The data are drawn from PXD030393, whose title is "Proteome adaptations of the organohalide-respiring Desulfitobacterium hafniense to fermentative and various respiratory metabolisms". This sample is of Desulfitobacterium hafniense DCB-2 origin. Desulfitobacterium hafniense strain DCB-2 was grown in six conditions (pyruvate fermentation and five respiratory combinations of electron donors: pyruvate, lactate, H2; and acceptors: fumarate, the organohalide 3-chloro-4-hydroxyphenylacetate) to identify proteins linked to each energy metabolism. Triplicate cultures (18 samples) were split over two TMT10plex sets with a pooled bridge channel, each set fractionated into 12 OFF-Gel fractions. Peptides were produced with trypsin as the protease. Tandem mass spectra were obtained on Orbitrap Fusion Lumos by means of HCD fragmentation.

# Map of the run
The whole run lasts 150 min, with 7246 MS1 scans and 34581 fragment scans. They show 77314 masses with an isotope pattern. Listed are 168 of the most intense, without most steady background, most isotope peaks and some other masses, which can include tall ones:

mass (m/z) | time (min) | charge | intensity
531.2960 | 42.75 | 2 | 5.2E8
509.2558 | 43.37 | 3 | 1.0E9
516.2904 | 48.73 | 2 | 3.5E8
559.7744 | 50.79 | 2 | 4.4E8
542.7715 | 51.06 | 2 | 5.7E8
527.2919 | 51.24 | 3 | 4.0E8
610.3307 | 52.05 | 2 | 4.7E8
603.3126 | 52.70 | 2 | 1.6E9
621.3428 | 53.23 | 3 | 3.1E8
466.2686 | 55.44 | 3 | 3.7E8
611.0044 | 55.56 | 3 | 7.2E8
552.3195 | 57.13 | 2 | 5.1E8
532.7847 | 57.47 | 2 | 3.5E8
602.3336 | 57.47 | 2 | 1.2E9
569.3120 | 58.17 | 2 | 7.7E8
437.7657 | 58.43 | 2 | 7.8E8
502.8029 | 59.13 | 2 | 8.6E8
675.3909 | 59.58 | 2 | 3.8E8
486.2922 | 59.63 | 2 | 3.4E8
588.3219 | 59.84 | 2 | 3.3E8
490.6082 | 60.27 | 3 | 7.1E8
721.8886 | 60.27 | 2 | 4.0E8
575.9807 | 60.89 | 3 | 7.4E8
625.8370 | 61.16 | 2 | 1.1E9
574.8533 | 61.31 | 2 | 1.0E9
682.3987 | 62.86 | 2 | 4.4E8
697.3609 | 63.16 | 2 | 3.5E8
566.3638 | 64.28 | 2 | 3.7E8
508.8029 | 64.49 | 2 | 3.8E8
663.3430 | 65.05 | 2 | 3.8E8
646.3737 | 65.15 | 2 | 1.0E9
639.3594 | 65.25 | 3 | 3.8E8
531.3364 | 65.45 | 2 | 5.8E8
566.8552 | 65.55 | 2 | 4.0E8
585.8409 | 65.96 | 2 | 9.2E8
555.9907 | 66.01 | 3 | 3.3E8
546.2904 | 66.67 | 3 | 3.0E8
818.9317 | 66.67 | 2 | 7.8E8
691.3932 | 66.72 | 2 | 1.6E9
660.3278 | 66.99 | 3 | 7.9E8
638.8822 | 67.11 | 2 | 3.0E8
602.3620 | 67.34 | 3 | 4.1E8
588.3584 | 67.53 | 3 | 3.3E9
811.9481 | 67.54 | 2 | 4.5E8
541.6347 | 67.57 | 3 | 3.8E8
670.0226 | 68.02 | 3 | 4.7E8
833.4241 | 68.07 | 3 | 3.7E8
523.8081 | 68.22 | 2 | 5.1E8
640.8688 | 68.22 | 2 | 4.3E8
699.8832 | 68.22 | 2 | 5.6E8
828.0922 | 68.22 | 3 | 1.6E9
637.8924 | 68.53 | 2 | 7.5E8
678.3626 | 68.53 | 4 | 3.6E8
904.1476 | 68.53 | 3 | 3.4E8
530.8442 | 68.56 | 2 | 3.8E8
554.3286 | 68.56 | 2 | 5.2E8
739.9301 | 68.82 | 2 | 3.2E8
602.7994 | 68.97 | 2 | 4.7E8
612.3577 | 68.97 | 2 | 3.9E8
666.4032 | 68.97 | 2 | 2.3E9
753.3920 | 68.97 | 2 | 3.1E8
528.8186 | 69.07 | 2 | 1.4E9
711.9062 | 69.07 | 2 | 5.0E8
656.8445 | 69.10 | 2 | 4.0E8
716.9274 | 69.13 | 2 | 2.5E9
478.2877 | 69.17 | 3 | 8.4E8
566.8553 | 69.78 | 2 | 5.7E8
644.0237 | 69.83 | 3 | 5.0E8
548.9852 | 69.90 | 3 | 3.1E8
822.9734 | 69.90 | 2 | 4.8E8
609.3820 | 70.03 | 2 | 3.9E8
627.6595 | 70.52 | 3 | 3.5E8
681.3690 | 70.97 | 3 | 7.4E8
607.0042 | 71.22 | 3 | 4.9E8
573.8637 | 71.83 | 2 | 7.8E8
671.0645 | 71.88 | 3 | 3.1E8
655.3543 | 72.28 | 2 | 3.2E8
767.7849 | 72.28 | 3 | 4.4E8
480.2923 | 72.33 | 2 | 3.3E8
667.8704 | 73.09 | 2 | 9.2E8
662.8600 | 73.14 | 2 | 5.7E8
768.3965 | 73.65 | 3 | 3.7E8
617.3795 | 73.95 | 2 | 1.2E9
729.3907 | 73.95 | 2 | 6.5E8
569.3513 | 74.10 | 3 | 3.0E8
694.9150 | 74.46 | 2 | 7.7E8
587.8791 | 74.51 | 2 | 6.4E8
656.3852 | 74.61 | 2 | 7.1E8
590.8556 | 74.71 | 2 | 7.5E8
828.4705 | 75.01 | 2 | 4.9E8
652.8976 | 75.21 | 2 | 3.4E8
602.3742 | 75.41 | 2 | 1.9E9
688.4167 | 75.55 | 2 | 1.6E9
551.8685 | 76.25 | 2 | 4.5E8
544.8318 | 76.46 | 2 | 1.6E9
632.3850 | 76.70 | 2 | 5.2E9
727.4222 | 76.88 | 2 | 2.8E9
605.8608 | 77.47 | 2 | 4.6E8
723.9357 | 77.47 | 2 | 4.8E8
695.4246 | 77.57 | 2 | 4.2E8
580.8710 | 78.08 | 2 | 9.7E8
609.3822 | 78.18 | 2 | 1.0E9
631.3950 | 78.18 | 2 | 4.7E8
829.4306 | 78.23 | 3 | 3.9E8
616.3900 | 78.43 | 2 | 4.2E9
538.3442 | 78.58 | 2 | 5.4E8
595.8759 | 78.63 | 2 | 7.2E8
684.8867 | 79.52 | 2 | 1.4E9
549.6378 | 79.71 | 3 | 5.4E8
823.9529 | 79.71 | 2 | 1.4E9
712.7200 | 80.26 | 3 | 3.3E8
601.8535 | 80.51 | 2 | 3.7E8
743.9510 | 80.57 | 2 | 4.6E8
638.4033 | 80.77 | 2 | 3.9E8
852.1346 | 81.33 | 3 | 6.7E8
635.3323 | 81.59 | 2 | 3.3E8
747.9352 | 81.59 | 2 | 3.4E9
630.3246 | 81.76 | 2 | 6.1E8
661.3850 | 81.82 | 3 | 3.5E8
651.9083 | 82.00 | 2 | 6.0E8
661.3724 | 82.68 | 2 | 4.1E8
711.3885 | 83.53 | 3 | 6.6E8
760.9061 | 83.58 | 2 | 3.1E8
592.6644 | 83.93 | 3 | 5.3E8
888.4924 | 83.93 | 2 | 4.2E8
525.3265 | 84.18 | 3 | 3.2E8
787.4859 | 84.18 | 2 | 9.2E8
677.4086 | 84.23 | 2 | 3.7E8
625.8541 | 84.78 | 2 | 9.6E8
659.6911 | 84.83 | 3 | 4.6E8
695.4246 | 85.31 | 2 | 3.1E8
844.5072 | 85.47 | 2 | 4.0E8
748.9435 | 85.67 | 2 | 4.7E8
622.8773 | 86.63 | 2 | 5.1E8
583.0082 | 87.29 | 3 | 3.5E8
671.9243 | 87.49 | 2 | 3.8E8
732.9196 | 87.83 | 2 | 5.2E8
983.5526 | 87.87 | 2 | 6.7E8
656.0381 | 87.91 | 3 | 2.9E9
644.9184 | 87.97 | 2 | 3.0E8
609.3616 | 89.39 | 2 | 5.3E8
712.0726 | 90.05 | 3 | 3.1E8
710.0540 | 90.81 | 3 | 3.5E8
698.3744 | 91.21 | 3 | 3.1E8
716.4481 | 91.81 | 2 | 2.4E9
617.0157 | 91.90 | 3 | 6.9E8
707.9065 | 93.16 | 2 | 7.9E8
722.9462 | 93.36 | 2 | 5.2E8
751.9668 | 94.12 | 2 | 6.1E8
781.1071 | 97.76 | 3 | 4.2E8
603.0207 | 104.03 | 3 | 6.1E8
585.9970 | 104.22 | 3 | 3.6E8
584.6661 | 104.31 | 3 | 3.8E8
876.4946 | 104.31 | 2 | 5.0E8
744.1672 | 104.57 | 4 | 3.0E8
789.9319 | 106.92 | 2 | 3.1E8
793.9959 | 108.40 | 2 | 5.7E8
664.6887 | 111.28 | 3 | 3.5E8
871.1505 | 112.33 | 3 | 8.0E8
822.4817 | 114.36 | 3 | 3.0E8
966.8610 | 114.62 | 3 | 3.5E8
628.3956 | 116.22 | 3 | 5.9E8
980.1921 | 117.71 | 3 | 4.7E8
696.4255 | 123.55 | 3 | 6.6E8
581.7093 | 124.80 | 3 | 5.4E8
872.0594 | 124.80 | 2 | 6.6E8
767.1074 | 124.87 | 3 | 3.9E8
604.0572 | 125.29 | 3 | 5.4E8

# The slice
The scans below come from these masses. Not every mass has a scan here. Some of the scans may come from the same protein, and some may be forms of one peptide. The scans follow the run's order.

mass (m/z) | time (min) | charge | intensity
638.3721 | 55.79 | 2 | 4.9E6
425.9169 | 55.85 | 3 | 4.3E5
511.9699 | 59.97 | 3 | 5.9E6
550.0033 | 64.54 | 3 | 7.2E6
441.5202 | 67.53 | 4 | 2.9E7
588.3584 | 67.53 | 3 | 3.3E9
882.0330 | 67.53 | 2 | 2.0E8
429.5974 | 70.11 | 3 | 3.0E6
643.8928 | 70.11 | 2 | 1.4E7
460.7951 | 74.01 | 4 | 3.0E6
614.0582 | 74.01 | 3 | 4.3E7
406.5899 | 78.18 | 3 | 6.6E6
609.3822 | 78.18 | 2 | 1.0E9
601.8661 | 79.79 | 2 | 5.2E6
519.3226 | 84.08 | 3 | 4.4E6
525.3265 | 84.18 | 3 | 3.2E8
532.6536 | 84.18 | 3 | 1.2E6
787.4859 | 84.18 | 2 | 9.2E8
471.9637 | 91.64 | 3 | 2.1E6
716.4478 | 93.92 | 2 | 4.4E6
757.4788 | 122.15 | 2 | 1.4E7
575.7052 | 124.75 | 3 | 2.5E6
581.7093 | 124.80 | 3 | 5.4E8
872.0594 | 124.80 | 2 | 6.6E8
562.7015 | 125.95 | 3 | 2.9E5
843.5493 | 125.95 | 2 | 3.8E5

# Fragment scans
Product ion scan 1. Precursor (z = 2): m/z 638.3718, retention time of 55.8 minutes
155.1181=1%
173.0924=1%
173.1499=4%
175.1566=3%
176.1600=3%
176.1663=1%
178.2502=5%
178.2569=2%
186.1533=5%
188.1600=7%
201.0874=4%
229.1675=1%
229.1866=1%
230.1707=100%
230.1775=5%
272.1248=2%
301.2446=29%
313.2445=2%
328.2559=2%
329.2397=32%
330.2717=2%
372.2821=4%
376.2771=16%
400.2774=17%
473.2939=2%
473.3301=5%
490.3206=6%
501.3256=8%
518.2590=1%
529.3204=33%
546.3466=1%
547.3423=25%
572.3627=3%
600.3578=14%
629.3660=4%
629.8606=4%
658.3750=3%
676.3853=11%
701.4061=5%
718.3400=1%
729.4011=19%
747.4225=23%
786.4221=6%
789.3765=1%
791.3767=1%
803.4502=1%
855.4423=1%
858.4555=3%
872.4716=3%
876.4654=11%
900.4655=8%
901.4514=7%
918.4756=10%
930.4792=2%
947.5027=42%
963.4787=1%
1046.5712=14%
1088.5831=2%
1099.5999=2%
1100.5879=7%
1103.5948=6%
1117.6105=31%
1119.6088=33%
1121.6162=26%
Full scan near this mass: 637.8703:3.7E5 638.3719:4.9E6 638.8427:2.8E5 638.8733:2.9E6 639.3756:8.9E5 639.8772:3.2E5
Top candidate: (+229.16)-VAEAEGNK(+229.16), probability 99%
Source protein: Rubrerythrin (Dhaf_2295, B8FT92)
Fragment annotation: internal-AE-CO 173.0924, internal-AE 201.0874, intact tag 230.1707, internal-AEA 272.1248, a1 301.2446, b1 329.2397, a2 372.2821, y1 376.2771, b2 400.2774, y2-NH3 473.2939, y2 490.3206, a3 501.3256, b3 529.3204, y3 547.3423, a4 572.3627, b4 600.3578, precursor-H2O(2+) 629.3660, precursor-NH3(2+) 629.8606, y4-H2O 658.3750, y4 676.3853, a5 701.4061, b5 729.4011, y5 747.4225, b6 786.4221, y6-H2O 858.4555, a7 872.4716, y6 876.4654, b7 900.4655, y7-NH3 930.4792, y7 947.5027

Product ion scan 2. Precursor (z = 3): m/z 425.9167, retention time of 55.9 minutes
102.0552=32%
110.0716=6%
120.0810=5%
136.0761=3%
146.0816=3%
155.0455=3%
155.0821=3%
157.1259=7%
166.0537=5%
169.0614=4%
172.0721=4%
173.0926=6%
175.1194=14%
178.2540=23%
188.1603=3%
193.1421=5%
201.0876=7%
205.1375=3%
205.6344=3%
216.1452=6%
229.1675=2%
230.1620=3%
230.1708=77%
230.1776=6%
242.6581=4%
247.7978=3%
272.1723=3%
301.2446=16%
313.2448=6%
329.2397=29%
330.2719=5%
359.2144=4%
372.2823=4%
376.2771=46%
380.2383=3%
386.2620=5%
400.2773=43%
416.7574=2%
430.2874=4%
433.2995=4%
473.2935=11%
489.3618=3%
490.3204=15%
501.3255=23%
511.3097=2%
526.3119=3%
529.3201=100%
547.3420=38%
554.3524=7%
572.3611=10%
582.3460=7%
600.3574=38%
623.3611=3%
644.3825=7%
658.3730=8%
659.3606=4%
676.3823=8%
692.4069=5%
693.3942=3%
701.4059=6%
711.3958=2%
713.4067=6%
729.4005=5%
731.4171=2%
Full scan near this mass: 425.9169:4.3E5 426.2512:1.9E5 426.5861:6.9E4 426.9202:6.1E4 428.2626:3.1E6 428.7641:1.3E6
The same neutral mass as scan 1, in a different charge state and at about the same time. Shared peaks include scan 1's b2, b3, b4, b5, y1, y2, y3 and y4.
Top candidate: (+229.16)-VAEAEGNK(+229.16), probability 99%
Source protein: Rubrerythrin (Dhaf_2295, B8FT92)
Fragment annotation: imm. E 102.0552, internal-GN 172.0721, internal-AE-CO 173.0926, internal-AE 201.0876, intact tag 230.1708, a1 301.2446, b1 329.2397, a2 372.2823, y1 376.2771, b2 400.2773, y2-NH3 473.2935, y2 490.3204, a3 501.3255, b3-H2O 511.3097, b3 529.3201, y3 547.3420, a4 572.3611, b4-H2O 582.3460, b4 600.3574, y4-H2O 658.3730, y4-NH3 659.3606, y4 676.3823, a5 701.4059, b5-H2O 711.3958, b5 729.4005

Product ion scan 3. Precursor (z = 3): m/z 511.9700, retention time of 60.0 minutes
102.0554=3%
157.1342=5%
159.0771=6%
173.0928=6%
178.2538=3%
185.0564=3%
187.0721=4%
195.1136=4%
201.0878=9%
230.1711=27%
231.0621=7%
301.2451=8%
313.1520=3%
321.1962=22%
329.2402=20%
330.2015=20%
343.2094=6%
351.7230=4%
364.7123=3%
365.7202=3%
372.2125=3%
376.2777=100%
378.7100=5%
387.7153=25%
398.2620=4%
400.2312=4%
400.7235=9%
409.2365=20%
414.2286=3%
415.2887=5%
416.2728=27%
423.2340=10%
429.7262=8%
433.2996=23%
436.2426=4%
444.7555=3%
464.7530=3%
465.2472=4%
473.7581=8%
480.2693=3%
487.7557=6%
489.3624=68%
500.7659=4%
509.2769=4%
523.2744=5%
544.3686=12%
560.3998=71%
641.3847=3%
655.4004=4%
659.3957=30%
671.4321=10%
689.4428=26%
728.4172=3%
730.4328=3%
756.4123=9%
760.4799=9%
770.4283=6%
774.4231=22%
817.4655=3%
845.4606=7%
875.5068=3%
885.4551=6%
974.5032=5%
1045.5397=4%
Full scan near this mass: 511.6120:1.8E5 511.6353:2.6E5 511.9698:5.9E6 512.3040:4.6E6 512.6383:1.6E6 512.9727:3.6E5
Top candidate: VSK(+229.16)DDAEAIK(+229.16), probability 99%
Source protein: Large ribosomal subunit protein bL12 (rplL, B8G1V3)
Fragment annotation: imm. E 102.0554, internal-DA-CO 159.0771, internal-AE-CO 173.0928, internal-DA 187.0721, internal-AE 201.0878, intact tag 230.1711, internal-DD 231.0621, b4-H2O(2+) 321.1962, b4(2+) 330.2015, y1 376.2777, b5-H2O(2+) 378.7100, b5(2+) 387.7153, b6-H2O(2+) 414.2286, b6(2+) 423.2340, b7(2+) 487.7557, y2 489.3624, b8(2+) 523.2744, b3 544.3686, y3 560.3998, b4-H2O 641.3847, b4 659.3957, y4-H2O 671.4321, y4 689.4428, b5-H2O 756.4123, y5 760.4799, b5 774.4231, a6 817.4655, b6 845.4606, y6 875.5068, b7 974.5032, b8 1045.5397

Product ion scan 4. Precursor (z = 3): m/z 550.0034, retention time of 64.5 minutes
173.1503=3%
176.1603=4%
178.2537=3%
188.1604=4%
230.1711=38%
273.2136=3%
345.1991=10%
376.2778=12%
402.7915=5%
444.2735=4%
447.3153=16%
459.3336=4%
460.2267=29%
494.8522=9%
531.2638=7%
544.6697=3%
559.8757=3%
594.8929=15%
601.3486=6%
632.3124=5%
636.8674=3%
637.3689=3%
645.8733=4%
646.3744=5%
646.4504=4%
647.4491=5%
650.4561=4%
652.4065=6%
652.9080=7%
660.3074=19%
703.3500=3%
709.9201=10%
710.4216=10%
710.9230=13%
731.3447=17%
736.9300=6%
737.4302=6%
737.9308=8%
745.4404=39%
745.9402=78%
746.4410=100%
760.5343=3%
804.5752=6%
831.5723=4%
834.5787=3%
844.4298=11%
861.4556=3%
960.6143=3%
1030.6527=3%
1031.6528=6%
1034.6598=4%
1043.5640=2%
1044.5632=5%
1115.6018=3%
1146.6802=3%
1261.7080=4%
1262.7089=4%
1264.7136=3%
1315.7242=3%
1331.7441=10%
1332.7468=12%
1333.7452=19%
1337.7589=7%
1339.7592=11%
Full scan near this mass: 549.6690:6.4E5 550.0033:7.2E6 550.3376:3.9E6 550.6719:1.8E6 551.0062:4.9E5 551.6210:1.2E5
Top candidate: (+229.16)-DDAEAIK(+229.16)AK(+229.16), probability 99%
Source protein: Large ribosomal subunit protein bL12 (rplL, B8G1V3)
Fragment annotation: intact tag 230.1711, b1 345.1991, y1 376.2778, y3(2+) 402.7915, y2 447.3153, y4(2+) 459.3336, b2 460.2267, y5(2+) 494.8522, b3 531.2638, y7(2+) 594.8929, b7(2+) 601.3486, a4 632.3124, b8(2+) 636.8674, b8(2+) isotope 637.3689, y8(2+) 652.4065, y8(2+) isotope 652.9080, b4 660.3074, a5 703.3500, b5 731.3447, y3 804.5752, b6 844.4298

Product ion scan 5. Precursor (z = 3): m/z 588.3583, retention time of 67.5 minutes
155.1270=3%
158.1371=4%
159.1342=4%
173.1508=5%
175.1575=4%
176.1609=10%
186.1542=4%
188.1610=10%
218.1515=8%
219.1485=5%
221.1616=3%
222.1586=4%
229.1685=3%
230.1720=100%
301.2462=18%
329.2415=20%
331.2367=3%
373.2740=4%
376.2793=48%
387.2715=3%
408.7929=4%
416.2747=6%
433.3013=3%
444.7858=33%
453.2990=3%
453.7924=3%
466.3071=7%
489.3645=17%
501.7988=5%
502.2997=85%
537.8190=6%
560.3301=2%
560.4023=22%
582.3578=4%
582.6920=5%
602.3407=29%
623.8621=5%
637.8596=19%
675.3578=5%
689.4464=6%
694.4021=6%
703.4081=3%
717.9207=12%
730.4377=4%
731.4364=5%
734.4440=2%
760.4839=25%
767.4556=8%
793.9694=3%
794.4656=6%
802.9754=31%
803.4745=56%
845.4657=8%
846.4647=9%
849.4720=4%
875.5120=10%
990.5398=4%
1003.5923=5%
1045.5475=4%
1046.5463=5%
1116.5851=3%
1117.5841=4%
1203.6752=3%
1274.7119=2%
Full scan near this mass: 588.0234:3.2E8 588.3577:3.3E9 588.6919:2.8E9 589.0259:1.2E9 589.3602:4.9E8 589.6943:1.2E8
Relative to scan 3, this peptide measures about 229.16 Da heavier. Recurring here: that scan's y1, y2, y3, y4, y5 and y6. Moved by the same mass, divided by the ion's charge: that scan's b4(2+) to 444.7858, b5 to 1003.5923, b5(2+) to 502.2997, b6(2+) to 537.8190, b7 to 1203.6752.
Top candidate: (+229.16)-VSK(+229.16)DDAEAIK(+229.16), probability 99%
Source protein: Large ribosomal subunit protein bL12 (rplL, B8G1V3)
Fragment annotation: intact tag 230.1720, a1 301.2462, b1 329.2415, y1 376.2793, b3(2+) 387.2715, b2 416.2747, b4(2+) 444.7858, y2 489.3645, b5(2+) 502.2997, b6(2+) 537.8190, internal-SK(+229.16)D 560.3301, y3 560.4023, precursor-H2O(3+) 582.3578, precursor-H2O(3+) isotope 582.6920, b7(2+) 602.3407, b8(2+) 637.8596, internal-SK(+229.16)DD 675.3578, y4 689.4464, b9(2+) 694.4021, y9(2+) 717.9207, y5 760.4839, y6 875.5120, y7 990.5398, b5 1003.5923, b7 1203.6752, b8 1274.7119

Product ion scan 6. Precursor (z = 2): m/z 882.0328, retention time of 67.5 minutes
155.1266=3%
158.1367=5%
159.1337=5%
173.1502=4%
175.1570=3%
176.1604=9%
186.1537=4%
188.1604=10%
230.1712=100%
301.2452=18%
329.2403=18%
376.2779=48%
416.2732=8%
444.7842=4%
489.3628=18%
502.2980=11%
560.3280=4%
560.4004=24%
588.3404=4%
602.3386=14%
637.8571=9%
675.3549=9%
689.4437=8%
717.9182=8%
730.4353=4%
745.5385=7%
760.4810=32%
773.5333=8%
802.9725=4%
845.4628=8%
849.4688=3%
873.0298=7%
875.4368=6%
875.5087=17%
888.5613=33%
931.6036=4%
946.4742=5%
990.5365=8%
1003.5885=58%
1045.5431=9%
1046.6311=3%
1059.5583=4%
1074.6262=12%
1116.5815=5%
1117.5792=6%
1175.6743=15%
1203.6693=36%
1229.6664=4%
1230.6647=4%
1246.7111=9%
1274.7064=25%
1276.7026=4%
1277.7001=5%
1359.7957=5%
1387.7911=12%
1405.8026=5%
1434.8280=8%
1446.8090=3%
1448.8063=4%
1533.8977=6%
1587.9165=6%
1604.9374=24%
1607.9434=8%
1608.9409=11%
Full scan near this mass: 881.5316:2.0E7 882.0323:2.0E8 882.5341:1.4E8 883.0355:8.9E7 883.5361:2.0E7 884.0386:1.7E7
The same neutral mass as scan 5, at another charge and at about the same time. The peaks in common include scan 5's y1, y2, y3, y4, y5, y6, y7 and y9(2+).
Top candidate: (+229.16)-VSK(+229.16)DDAEAIK(+229.16), probability 99%
Source protein: Large ribosomal subunit protein bL12 (rplL, B8G1V3)
Fragment annotation: intact tag 230.1712, a1 301.2452, b1 329.2403, y1 376.2779, b2 416.2732, y2 489.3628, b5(2+) 502.2980, internal-SK(+229.16)D 560.3280, y3 560.4004, b7(2+) 602.3386, b8(2+) 637.8571, internal-SK(+229.16)DD 675.3549, y4 689.4437, y9(2+) 717.9182, a3 745.5385, y5 760.4810, b3 773.5333, precursor-H2O(2+) 873.0298, y6 875.5087, b4 888.5613, y7 990.5365, b5 1003.5885, a6 1046.6311, b6 1074.6262, a7 1175.6743, b7 1203.6693, a8 1246.7111, b8 1274.7064, a9 1359.7957, b9 1387.7911, y9 1434.8280

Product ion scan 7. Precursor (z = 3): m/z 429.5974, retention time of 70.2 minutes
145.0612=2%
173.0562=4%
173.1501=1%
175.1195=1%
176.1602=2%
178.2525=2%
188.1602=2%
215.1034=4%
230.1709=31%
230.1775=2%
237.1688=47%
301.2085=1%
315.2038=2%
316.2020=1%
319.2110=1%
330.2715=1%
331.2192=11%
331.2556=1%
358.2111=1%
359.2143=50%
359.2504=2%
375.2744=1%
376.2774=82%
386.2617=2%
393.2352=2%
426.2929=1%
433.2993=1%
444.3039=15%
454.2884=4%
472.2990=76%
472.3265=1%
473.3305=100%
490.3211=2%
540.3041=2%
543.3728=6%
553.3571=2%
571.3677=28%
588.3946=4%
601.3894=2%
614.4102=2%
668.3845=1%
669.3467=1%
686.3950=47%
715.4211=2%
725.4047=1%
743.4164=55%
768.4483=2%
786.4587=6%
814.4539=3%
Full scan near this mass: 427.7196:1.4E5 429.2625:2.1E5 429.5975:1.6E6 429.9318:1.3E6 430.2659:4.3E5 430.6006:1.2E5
Top candidate: (+229.16)-ELVDGAPK(+229.16), probability 99%
Source protein: Large ribosomal subunit protein bL12 (rplL, B8G1V3)
Fragment annotation: internal-DG-CO 145.0612, internal-DG 173.0562, internal-VD 215.1034, intact tag 230.1709, y2(2+) 237.1688, a1 331.2192, b1 359.2143, y1-NH3 359.2504, y1 376.2774, a2 444.3039, b2-H2O 454.2884, b2 472.2990, y2 473.3305, a3 543.3728, b3-H2O 553.3571, b3 571.3677, y4 601.3894, b4-H2O 668.3845, b4 686.3950, a5 715.4211, b5-H2O 725.4047, b5 743.4164, a6 786.4587, b6 814.4539

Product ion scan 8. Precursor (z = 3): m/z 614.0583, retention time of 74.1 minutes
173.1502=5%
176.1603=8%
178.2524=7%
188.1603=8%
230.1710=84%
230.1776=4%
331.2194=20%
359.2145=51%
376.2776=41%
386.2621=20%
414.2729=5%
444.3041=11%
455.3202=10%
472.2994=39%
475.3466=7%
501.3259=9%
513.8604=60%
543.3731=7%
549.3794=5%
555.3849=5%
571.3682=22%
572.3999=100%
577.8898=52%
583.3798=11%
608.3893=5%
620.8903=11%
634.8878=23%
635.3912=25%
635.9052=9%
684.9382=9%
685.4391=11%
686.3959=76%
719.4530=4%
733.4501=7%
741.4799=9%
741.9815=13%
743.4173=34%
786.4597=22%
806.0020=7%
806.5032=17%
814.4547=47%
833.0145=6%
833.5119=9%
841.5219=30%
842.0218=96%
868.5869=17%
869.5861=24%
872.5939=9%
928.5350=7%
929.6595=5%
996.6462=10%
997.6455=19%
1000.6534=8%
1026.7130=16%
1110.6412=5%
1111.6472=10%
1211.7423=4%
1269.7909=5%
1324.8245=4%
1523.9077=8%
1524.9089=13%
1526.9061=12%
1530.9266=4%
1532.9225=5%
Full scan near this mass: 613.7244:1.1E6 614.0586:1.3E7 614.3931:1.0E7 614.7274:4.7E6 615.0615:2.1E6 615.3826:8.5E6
Relative to scan 7, the neutral mass is about 553.38 Da heavier. Shared peaks include scan 7's b1, b2, b3, b4, b5, b6 and y1. Shifted by that mass, divided by the ion's charge: scan 7's y2 to 1026.7130 (y5 here), y2(2+) to 513.8604 (y5(2+) here).
Top candidate: (+229.16)-ELVDGAPK(+229.16)PVK(+229.16), probability 99%
Source protein: Large ribosomal subunit protein bL12 (rplL, B8G1V3)
Fragment annotation: intact tag 230.1710, a1 331.2194, b1 359.2145, y1 376.2776, a2 444.3041, internal-PK(+229.16) 455.3202, b2 472.2994, y2 475.3466, y5(2+) 513.8604, a3 543.3731, y6(2+) 549.3794, b3 571.3682, y3 572.3999, y7(2+) 577.8898, internal-GAPK(+229.16) 583.3798, b8(2+) 634.8878, b8(2+) isotope 635.3912, y9(2+) 684.9382, y9(2+) isotope 685.4391, b4 686.3959, y10(2+) 741.4799, y10(2+) isotope 741.9815, b5 743.4173, a6 786.4597, b6 814.4547, y4 929.6595, y5 1026.7130, y8 1269.7909

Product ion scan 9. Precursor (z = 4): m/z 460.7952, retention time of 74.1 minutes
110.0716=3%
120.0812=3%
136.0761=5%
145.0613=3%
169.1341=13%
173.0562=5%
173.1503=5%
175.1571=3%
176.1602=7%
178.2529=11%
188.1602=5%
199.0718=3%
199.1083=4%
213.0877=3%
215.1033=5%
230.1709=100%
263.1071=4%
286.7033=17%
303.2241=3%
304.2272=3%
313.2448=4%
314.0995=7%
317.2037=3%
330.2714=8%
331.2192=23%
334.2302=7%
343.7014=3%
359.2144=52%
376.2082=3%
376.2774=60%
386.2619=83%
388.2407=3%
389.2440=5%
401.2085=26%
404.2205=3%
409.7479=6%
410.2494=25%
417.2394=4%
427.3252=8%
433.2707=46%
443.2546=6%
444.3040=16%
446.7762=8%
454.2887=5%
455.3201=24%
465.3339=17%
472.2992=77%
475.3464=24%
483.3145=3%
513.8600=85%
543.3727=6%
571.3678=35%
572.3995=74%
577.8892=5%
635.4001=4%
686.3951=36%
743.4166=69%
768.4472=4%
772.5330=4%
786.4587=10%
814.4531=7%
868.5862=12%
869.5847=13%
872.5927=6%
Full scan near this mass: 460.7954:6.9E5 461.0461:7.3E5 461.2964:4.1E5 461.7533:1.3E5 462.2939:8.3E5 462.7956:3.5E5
Same neutral mass as scan 8, in a different charge state and at about the same time. Recurring here: that scan's b4, b5, b6, y1, y2, y3, y5(2+) and y7(2+).
Top candidate: (+229.16)-ELVDGAPK(+229.16)PVK(+229.16), probability 99%
Source protein: Large ribosomal subunit protein bL12 (rplL, B8G1V3)
Fragment annotation: internal-DG-CO 145.0613, internal-DG 173.0562, internal-VD 215.1033, intact tag 230.1709, y3(2+) 286.7033, a1 331.2192, b1 359.2144, y1 376.2774, internal-PK(+229.16)-CO 427.3252, a2 444.3040, b2-H2O 454.2887, internal-PK(+229.16) 455.3201, y4(2+) 465.3339, b2 472.2992, y2 475.3464, y5(2+) 513.8600, a3 543.3727, b3 571.3678, y3 572.3995, y7(2+) 577.8892, y8(2+) 635.4001, b4 686.3951, b5 743.4166, a6 786.4587, b6 814.4531

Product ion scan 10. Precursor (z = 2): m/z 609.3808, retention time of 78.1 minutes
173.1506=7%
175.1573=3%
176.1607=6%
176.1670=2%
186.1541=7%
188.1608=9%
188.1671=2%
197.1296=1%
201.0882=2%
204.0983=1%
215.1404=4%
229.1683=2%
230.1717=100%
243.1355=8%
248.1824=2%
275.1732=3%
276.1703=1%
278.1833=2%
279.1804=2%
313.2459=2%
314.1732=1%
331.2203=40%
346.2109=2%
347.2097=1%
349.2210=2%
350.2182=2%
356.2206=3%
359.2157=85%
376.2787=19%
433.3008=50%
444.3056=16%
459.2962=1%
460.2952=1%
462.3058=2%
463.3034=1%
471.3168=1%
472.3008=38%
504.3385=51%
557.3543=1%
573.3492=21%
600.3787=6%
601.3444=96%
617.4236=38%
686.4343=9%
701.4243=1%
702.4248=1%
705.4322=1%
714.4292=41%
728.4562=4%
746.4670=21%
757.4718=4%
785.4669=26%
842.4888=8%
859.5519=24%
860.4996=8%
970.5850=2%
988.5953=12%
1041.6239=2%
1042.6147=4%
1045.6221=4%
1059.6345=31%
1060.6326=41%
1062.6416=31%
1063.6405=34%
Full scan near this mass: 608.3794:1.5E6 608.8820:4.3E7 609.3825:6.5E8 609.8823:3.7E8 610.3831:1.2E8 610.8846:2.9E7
Top candidate: (+229.16)-ELELAGK(+229.16), probability 99%
Source protein: Rubrerythrin (Dhaf_2295, B8FT92)
Fragment annotation: internal-LE-CO 215.1404, intact tag 230.1717, internal-LE 243.1355, internal-ELA 314.1732, a1 331.2203, internal-LEL 356.2206, b1 359.2157, y1 376.2787, y2 433.3008, a2 444.3056, b2 472.3008, y3 504.3385, a3 573.3492, precursor-H2O(2+) 600.3787, b3 601.3444, y4 617.4236, a4 686.4343, b4 714.4292, y5-H2O 728.4562, y5 746.4670, a5 757.4718, b5 785.4669, b6 842.4888, y6 859.5519

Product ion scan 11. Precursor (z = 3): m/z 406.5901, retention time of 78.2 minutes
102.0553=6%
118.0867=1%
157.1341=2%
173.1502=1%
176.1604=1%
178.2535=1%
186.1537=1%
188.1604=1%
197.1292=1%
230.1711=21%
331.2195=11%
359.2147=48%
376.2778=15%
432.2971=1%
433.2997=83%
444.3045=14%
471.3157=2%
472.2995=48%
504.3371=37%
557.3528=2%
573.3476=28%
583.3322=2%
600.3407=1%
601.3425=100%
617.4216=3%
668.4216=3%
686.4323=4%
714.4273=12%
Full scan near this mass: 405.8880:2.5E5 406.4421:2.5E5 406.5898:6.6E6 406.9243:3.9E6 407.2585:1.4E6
The same neutral mass as scan 10, at another charge and at about the same time. Shared peaks include scan 10's b1, b2, b3, b4, y1, y2, y3 and y4.
Top candidate: (+229.16)-ELELAGK(+229.16), probability 99%
Source protein: Rubrerythrin (Dhaf_2295, B8FT92)
Fragment annotation: imm. E 102.0553, intact tag 230.1711, a1 331.2195, b1 359.2147, y1 376.2778, y2 433.2997, a2 444.3045, b2 472.2995, y3 504.3371, a3 573.3476, b3-H2O 583.3322, b3 601.3425, y4 617.4216, a4 686.4323, b4 714.4273

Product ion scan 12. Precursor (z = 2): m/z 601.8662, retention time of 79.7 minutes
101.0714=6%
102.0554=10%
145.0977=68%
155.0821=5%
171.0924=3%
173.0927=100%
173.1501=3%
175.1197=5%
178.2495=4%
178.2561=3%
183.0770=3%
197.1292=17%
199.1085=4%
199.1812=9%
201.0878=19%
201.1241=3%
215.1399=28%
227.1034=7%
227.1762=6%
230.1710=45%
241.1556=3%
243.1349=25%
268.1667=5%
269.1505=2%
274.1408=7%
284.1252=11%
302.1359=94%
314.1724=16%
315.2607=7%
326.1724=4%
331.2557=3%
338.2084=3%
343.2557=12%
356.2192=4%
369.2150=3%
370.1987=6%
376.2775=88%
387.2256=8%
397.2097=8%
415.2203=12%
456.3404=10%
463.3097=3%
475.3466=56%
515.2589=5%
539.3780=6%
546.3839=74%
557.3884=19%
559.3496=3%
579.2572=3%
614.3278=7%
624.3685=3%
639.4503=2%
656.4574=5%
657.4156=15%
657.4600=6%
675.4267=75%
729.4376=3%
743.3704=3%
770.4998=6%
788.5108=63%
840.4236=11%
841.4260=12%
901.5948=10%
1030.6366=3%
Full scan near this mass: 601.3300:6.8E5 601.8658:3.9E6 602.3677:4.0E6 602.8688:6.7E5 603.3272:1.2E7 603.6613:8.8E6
Top candidate: TAEILEAVK(+229.16), probability 99%
Source protein: Large ribosomal subunit protein bL12 (rplL, B8G1V3)
Fragment annotation: imm. E 102.0554, a2 145.0977, b2-H2O 155.0821, b2 173.0927, internal-AE-H2O 183.0770, internal-IL-CO 199.1812, internal-AE 201.0878, internal-EI-CO 215.1399, internal-IL 227.1762, intact tag 230.1710, internal-EI 243.1349, a3 274.1408, b3-H2O 284.1252, b3 302.1359, internal-AEI 314.1724, internal-EIL-H2O 338.2084, internal-EIL 356.2192, y1 376.2775, a4 387.2256, b4-H2O 397.2097, b4 415.2203, y2 475.3466, y3 546.3839, y4-H2O 657.4156, y4 675.4267, y5-H2O 770.4998, y5 788.5108, y6 901.5948, y7 1030.6366

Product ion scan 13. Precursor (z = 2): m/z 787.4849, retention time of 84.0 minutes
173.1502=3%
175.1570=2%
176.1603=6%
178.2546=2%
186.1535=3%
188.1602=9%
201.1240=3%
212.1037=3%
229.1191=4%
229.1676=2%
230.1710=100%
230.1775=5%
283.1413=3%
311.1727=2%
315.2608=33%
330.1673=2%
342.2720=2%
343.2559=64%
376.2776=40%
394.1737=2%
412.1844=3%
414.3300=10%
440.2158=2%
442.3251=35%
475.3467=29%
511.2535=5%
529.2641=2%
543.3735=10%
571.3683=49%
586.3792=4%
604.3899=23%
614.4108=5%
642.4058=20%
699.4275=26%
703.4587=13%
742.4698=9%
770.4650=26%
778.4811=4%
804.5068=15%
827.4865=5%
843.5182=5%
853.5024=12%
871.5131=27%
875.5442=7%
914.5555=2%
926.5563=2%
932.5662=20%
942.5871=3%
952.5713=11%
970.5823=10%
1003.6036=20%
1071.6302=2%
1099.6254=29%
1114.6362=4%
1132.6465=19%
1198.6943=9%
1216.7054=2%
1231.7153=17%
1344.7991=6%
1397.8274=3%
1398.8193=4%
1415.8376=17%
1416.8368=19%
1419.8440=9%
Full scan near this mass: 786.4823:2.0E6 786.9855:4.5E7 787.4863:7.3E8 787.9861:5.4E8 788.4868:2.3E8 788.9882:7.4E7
Top candidate: (+229.16)-LVEAGATVEVK(+229.16), probability 99%
Source protein: Large ribosomal subunit protein bL12 (rplL, B8G1V3)
Fragment annotation: internal-TV 201.1240, internal-VE 229.1191, intact tag 230.1710, a1 315.2608, internal-TVE 330.1673, b1 343.2559, y1 376.2776, a2 414.3300, b2 442.3251, y2 475.3467, a3 543.3735, b3 571.3683, y3-H2O 586.3792, y3 604.3899, a4 614.4108, b4 642.4058, b5 699.4275, y4 703.4587, a6 742.4698, b6 770.4650, precursor-H2O(2+) 778.4811, y5 804.5068, a7 843.5182, b7-H2O 853.5024, b7 871.5131, y6 875.5442, y7-H2O 914.5555, y7 932.5662, a8 942.5871, b8-H2O 952.5713, b8 970.5823, y8 1003.6036, a9 1071.6302, b9 1099.6254, y9-H2O 1114.6362, y9 1132.6465, b10 1198.6943, y10 1231.7153

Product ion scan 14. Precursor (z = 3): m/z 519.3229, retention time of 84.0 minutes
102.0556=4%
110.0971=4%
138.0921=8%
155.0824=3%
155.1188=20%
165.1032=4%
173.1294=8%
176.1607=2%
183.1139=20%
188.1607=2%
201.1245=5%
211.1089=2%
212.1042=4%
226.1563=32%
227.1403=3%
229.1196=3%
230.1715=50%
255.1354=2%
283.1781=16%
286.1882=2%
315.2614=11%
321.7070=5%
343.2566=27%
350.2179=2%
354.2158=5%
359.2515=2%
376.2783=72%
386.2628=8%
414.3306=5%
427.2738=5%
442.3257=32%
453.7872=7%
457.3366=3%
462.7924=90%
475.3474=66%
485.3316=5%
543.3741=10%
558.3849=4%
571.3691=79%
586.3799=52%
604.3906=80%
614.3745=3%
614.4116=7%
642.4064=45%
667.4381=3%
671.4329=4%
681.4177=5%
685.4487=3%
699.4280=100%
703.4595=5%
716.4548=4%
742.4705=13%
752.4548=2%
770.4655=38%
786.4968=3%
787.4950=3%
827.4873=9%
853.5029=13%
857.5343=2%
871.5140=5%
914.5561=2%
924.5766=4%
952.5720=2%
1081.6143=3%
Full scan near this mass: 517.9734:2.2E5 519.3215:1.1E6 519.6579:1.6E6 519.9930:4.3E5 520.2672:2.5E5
Compared with scan 13, this peptide measures about 18.01 Da lighter. Shared peaks include that scan's b3, b4, b5, b6, y1, y2, y3 and y4. Moved by the same mass: scan 13's b7 to 853.5029, b8 to 952.5720, b9 to 1081.6143, y5 to 786.4968, y6 to 857.5343.
Top candidate: (+229.16)-LVEAGAT(-18.01)VEVK(+229.16), probability 60%; alternatively (+229.16)-LVEAGATVE(-18.01)VK(+229.16), probability 20%; alternatively another sequence or form, probability 20%
Source protein: Large ribosomal subunit protein bL12 (rplL, B8G1V3), if the peptide is right
Fragment annotation (best match): imm. E 102.0556, internal-AT(-18.01) 155.0824, internal-T(-18.01)V-CO 155.1188, internal-T(-18.01)V-H2O 165.1032, internal-T(-18.01)V 183.1139, internal-VE-CO 201.1245, internal-VE-H2O 211.1089, internal-GAT(-18.01) 212.1042, internal-VE 229.1196, intact tag 230.1715, a1 315.2614, b1 343.2566, y1-NH3 359.2515, y1 376.2783, a2 414.3306, b2 442.3257, y2-H2O 457.3366, y2 475.3474, a3 543.3741, b3 571.3691, y3-H2O 586.3799, y3 604.3906, a4 614.4116, b4 642.4064, a5 671.4329, b5-H2O 681.4177, y4-H2O 685.4487, b5 699.4280, y4 703.4595, a6 742.4705, b6-H2O 752.4548, b6 770.4655, y5 786.4968, b7 853.5029, y6 857.5343, y7 914.5561, a8 924.5766, b8 952.5720, b9 1081.6143

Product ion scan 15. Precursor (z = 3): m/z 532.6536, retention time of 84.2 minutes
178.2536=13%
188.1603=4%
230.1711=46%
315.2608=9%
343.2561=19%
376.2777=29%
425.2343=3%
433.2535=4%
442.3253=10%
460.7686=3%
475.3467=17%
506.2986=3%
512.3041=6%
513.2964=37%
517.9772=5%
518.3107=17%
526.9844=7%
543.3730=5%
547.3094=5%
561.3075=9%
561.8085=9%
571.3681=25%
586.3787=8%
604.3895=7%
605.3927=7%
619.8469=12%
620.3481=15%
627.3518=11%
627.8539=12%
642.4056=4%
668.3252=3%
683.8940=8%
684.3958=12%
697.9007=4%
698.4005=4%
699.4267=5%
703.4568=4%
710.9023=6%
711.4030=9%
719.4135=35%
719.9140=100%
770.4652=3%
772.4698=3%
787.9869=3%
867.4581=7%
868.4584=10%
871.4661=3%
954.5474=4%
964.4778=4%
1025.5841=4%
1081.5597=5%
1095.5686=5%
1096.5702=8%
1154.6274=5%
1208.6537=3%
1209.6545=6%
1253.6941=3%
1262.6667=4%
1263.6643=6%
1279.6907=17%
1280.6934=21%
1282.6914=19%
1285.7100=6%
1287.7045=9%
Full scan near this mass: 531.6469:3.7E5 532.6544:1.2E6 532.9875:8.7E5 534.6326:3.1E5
Top candidate: unassigned

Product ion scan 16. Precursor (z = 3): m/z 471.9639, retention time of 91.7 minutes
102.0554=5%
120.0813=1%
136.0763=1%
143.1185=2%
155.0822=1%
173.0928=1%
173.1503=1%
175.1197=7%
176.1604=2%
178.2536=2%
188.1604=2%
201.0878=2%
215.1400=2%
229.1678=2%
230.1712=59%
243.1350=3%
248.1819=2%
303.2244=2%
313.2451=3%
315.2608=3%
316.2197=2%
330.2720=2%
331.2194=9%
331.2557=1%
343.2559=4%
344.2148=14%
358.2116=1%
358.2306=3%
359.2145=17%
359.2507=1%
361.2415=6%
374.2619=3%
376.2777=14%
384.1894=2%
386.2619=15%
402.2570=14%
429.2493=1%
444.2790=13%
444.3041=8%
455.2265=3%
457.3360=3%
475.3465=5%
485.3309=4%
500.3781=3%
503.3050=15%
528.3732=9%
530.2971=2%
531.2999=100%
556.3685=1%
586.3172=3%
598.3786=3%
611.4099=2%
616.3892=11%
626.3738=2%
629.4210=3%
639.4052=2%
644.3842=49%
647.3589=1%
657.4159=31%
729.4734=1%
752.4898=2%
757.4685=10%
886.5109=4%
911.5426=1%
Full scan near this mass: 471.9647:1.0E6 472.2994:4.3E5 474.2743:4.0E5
Top candidate: no peptide assigned

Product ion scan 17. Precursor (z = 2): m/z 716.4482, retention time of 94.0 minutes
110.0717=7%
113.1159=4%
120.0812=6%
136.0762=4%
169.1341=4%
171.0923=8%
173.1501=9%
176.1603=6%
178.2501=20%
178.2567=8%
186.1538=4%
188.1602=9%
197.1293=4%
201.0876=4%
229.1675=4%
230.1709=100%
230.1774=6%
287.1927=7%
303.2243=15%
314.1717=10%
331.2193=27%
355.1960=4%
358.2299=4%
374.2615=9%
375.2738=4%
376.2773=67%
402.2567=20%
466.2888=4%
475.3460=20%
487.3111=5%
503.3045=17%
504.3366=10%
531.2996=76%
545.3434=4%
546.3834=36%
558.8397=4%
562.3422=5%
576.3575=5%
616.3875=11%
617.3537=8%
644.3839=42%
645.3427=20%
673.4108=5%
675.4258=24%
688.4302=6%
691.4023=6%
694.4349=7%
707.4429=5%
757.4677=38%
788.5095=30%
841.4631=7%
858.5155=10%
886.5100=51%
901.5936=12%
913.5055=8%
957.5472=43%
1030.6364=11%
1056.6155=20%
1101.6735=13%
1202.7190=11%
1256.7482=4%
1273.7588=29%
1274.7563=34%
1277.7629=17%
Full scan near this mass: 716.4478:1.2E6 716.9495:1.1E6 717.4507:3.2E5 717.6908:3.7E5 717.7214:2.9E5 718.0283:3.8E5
Compared with scan 12, the neutral mass is about 229.16 Da heavier. Recurring here: scan 12's y1, y2, y3, y4, y5, y6 and y7. Shifted by that mass: that scan's b2 to 402.2567, b3 to 531.2996, b4 to 644.3839.
Top candidate: (+229.16)-TAEILEAVK(+229.16), probability 99%
Source protein: Large ribosomal subunit protein bL12 (rplL, B8G1V3)
Fragment annotation: internal-AE 201.0876, intact tag 230.1709, a1 303.2243, internal-AEI 314.1717, b1 331.2193, a2 374.2615, y1 376.2773, b2 402.2567, y2 475.3460, a3 503.3045, b3 531.2996, y3 546.3834, a4 616.3875, b4 644.3839, y4 675.4258, precursor-H2O(2+) 707.4429, b5 757.4677, y5 788.5095, a6 858.5155, b6 886.5100, y6 901.5936, b7 957.5472, y7 1030.6364, b8 1056.6155, y8 1101.6735

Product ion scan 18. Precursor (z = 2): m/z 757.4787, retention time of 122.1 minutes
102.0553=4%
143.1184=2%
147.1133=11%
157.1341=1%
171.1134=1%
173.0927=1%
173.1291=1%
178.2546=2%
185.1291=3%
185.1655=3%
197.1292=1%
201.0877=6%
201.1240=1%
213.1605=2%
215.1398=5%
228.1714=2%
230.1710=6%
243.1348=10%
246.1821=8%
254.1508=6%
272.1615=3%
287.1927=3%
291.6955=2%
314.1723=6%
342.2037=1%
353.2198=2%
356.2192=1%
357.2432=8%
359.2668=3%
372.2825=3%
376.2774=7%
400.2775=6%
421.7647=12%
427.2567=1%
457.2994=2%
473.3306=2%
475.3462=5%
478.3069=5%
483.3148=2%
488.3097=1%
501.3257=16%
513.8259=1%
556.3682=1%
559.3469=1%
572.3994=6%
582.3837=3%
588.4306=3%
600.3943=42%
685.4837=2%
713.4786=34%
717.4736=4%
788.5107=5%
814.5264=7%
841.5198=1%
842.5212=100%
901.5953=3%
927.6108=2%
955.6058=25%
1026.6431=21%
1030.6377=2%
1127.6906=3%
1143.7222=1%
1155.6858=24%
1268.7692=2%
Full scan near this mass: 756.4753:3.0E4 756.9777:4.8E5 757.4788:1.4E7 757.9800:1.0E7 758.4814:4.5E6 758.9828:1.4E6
Top candidate: GLTVLELAELVK(+229.16), probability 90%
Source protein: Large ribosomal subunit protein bL12 (rplL, B8G1V3)
Fragment annotation: imm. E 102.0553, a2 143.1184, b2 171.1134, intact tag 230.1710, b3-H2O 254.1508, b3 272.1615, b4-H2O 353.2198, y1 376.2774, y2 475.3462, y3 588.4306, y4 717.4736, y5 788.5107, y6 901.5953, y7 1030.6377, y8 1143.7222

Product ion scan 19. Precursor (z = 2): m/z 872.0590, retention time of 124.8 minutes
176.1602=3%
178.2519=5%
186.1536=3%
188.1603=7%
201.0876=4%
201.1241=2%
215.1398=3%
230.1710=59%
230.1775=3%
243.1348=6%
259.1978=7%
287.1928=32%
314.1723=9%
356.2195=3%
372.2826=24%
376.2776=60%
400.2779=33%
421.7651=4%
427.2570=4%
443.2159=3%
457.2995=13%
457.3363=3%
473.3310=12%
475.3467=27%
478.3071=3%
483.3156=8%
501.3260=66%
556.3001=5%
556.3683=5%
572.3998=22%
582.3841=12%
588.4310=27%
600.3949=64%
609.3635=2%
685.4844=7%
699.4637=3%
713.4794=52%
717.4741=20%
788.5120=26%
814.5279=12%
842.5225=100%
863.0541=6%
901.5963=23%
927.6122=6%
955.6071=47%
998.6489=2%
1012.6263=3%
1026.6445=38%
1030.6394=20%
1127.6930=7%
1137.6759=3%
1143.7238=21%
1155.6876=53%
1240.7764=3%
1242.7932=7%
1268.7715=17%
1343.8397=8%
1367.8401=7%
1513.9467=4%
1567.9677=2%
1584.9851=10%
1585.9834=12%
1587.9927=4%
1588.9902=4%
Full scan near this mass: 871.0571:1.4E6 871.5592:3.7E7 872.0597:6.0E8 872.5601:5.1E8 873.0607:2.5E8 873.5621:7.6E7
Compared with scan 18, this peptide measures about 229.16 Da heavier. The peaks in common include scan 18's y1, y2, y3, y4, y5, y6, y7 and y8. Shifted by that mass: scan 18's b2 to 400.2779, b3 to 501.3260.
Top candidate: (+229.16)-GLTVLELAELVK(+229.16), probability 99%
Source protein: Large ribosomal subunit protein bL12 (rplL, B8G1V3)
Fragment annotation: internal-AE 201.0876, internal-TV 201.1241, internal-LT 215.1398, intact tag 230.1710, internal-LE 243.1348, a1 259.1978, b1 287.1928, internal-ELA 314.1723, internal-LEL 356.2195, a2 372.2826, y1 376.2776, b2 400.2779, internal-LELA 427.2570, internal-ELAE 443.2159, y2-H2O 457.3363, a3 473.3310, y2 475.3467, b3-H2O 483.3156, b3 501.3260, a4 572.3998, b4-H2O 582.3841, y3 588.4310, b4 600.3949, a5 685.4844, y4-H2O 699.4637, b5 713.4794, y4 717.4741, y5 788.5120, a6 814.5279, b6 842.5225, precursor-H2O(2+) 863.0541, y6 901.5963, a7 927.6122, b7 955.6071, a8 998.6489, y7-H2O 1012.6263, b8 1026.6445, y7 1030.6394, a9 1127.6930, b9-H2O 1137.6759, y8 1143.7238, b9 1155.6876, a10 1240.7764, y9 1242.7932, b10 1268.7715, y10 1343.8397, b11 1367.8401

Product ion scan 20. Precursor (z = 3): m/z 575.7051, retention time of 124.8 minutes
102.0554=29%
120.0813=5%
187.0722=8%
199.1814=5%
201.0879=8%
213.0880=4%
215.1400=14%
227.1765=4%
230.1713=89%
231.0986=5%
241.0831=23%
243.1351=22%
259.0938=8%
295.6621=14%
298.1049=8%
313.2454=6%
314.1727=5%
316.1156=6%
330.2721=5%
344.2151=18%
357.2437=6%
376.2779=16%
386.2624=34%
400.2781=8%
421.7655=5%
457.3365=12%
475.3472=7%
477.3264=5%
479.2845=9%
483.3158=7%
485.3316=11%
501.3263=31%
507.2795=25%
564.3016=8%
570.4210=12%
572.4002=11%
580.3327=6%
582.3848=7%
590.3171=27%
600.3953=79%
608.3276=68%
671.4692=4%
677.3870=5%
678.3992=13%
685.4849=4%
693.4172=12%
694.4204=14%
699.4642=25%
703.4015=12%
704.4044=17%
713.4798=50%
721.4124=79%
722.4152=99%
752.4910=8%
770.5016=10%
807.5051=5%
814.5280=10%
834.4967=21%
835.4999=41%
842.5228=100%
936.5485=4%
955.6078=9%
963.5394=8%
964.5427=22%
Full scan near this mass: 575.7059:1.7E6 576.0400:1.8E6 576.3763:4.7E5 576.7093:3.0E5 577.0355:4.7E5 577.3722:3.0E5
Top candidate: (+229.16)-GLTVLELAE(-18.01)LVK(+229.16), probability 35%; alternatively another sequence or form, probability 65%
Source protein: Large ribosomal subunit protein bL12 (rplL, B8G1V3), if the peptide is right
Fragment annotation: imm. E 102.0554, intact tag 230.1713, internal-ELA 314.1727, y1 376.2779, b2 400.2781, y2-H2O 457.3365, y2 475.3472, b3-H2O 483.3158, b3 501.3263, y3-H2O 570.4210, a4 572.4002, b4-H2O 582.3848, b4 600.3953, a5 685.4849, y4 699.4642, b5 713.4798, y5-H2O 752.4910, y5 770.5016, a6 814.5280, b6 842.5228, b7 955.6078

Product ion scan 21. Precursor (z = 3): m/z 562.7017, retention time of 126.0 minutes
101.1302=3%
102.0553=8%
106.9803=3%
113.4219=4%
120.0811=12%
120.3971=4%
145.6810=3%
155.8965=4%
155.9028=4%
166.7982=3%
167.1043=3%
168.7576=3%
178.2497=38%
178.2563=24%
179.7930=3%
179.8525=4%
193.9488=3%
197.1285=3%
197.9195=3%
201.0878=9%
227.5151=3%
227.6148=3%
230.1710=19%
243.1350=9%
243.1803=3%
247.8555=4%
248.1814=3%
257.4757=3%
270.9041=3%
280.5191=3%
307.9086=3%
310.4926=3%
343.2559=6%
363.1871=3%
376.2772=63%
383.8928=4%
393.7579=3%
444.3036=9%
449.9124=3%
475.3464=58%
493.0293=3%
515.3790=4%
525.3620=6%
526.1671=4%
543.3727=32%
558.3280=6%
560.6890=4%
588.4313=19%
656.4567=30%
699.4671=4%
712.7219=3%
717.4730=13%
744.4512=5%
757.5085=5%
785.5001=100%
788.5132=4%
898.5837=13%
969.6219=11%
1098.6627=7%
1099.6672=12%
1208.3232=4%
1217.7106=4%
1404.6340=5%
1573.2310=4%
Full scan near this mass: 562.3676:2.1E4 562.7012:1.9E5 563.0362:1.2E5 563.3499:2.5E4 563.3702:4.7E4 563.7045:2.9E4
Relative to scan 19, the neutral mass is about 57.02 Da lighter. Recurring here: scan 19's y1, y2, y3, y4 and y5. Shifted by that mass: that scan's b2 to 343.2559 (b1 here), b3 to 444.3036 (b2 here), b4 to 543.3727 (b3 here), b5 to 656.4567 (b4 here), b6 to 785.5001 (b5 here).
Top candidate: (+229.16)-LTVLELAELVK(+229.16), probability 99%
Source protein: Large ribosomal subunit protein bL12 (rplL, B8G1V3)
Fragment annotation: imm. E 102.0553, internal-AE 201.0878, intact tag 230.1710, internal-LE 243.1350, b1 343.2559, y1 376.2772, b2 444.3036, y2 475.3464, a3 515.3790, b3-H2O 525.3620, b3 543.3727, y3 588.4313, b4 656.4567, y4-H2O 699.4671, y4 717.4730, a5 757.5085, b5 785.5001, y5 788.5132, b6 898.5837, b7 969.6219, b8 1098.6627

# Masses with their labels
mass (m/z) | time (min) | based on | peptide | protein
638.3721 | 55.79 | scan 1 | (+229.16)-VAEAEGNK(+229.16) | Rubrerythrin (B8FT92)
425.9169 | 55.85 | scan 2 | (+229.16)-VAEAEGNK(+229.16) | Rubrerythrin (B8FT92)
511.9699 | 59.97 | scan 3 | VSK(+229.16)DDAEAIK(+229.16) | rplL
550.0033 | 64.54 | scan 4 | (+229.16)-DDAEAIK(+229.16)AK(+229.16) | rplL
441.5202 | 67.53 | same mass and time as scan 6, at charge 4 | (+229.16)-VSK(+229.16)DDAEAIK(+229.16) | rplL
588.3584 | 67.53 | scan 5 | (+229.16)-VSK(+229.16)DDAEAIK(+229.16) | rplL
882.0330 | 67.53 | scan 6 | (+229.16)-VSK(+229.16)DDAEAIK(+229.16) | rplL
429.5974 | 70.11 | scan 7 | (+229.16)-ELVDGAPK(+229.16) | rplL
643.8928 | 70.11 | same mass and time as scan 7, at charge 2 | (+229.16)-ELVDGAPK(+229.16) | rplL
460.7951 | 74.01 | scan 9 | (+229.16)-ELVDGAPK(+229.16)PVK(+229.16) | rplL
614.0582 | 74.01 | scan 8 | (+229.16)-ELVDGAPK(+229.16)PVK(+229.16) | rplL
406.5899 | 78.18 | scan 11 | (+229.16)-ELELAGK(+229.16) | Rubrerythrin (B8FT92)
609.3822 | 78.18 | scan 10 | (+229.16)-ELELAGK(+229.16) | Rubrerythrin (B8FT92)
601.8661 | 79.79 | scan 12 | TAEILEAVK(+229.16) | rplL
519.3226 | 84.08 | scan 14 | (+229.16)-LVEAGAT(-18.01)VEVK(+229.16) (uncertain) | rplL, if the peptide is right
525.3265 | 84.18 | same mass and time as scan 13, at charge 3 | (+229.16)-LVEAGATVEVK(+229.16) | rplL
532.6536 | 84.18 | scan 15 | no label | -
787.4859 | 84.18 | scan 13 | (+229.16)-LVEAGATVEVK(+229.16) | rplL
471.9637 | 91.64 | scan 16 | no label | -
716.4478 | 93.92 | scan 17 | (+229.16)-TAEILEAVK(+229.16) | rplL
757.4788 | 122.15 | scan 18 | GLTVLELAELVK(+229.16) | rplL
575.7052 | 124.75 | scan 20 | (+229.16)-GLTVLELAE(-18.01)LVK(+229.16) (only a guess) | rplL, if the peptide is right
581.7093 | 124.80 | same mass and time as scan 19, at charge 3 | (+229.16)-GLTVLELAELVK(+229.16) | rplL
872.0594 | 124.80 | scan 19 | (+229.16)-GLTVLELAELVK(+229.16) | rplL
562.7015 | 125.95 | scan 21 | (+229.16)-LTVLELAELVK(+229.16) | rplL
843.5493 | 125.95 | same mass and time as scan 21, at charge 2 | (+229.16)-LTVLELAELVK(+229.16) | rplL

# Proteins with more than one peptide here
- Scans 1, 2, 10 and 11: 2 peptides of Rubrerythrin (Dhaf_2295, B8FT92). These scans cover residues 57-63 and 92-99 of its 164 residues.
- Scans 3, 4, 5, 6, 7, 8, 9, 12, 13, 17, 18, 19 and 21: 8 peptides of Large ribosomal subunit protein bL12 (rplL, B8G1V3). These scans cover residues 4-24, 89-99 and 102-124 of its 124 residues. Scans 14 and 20 may belong here too.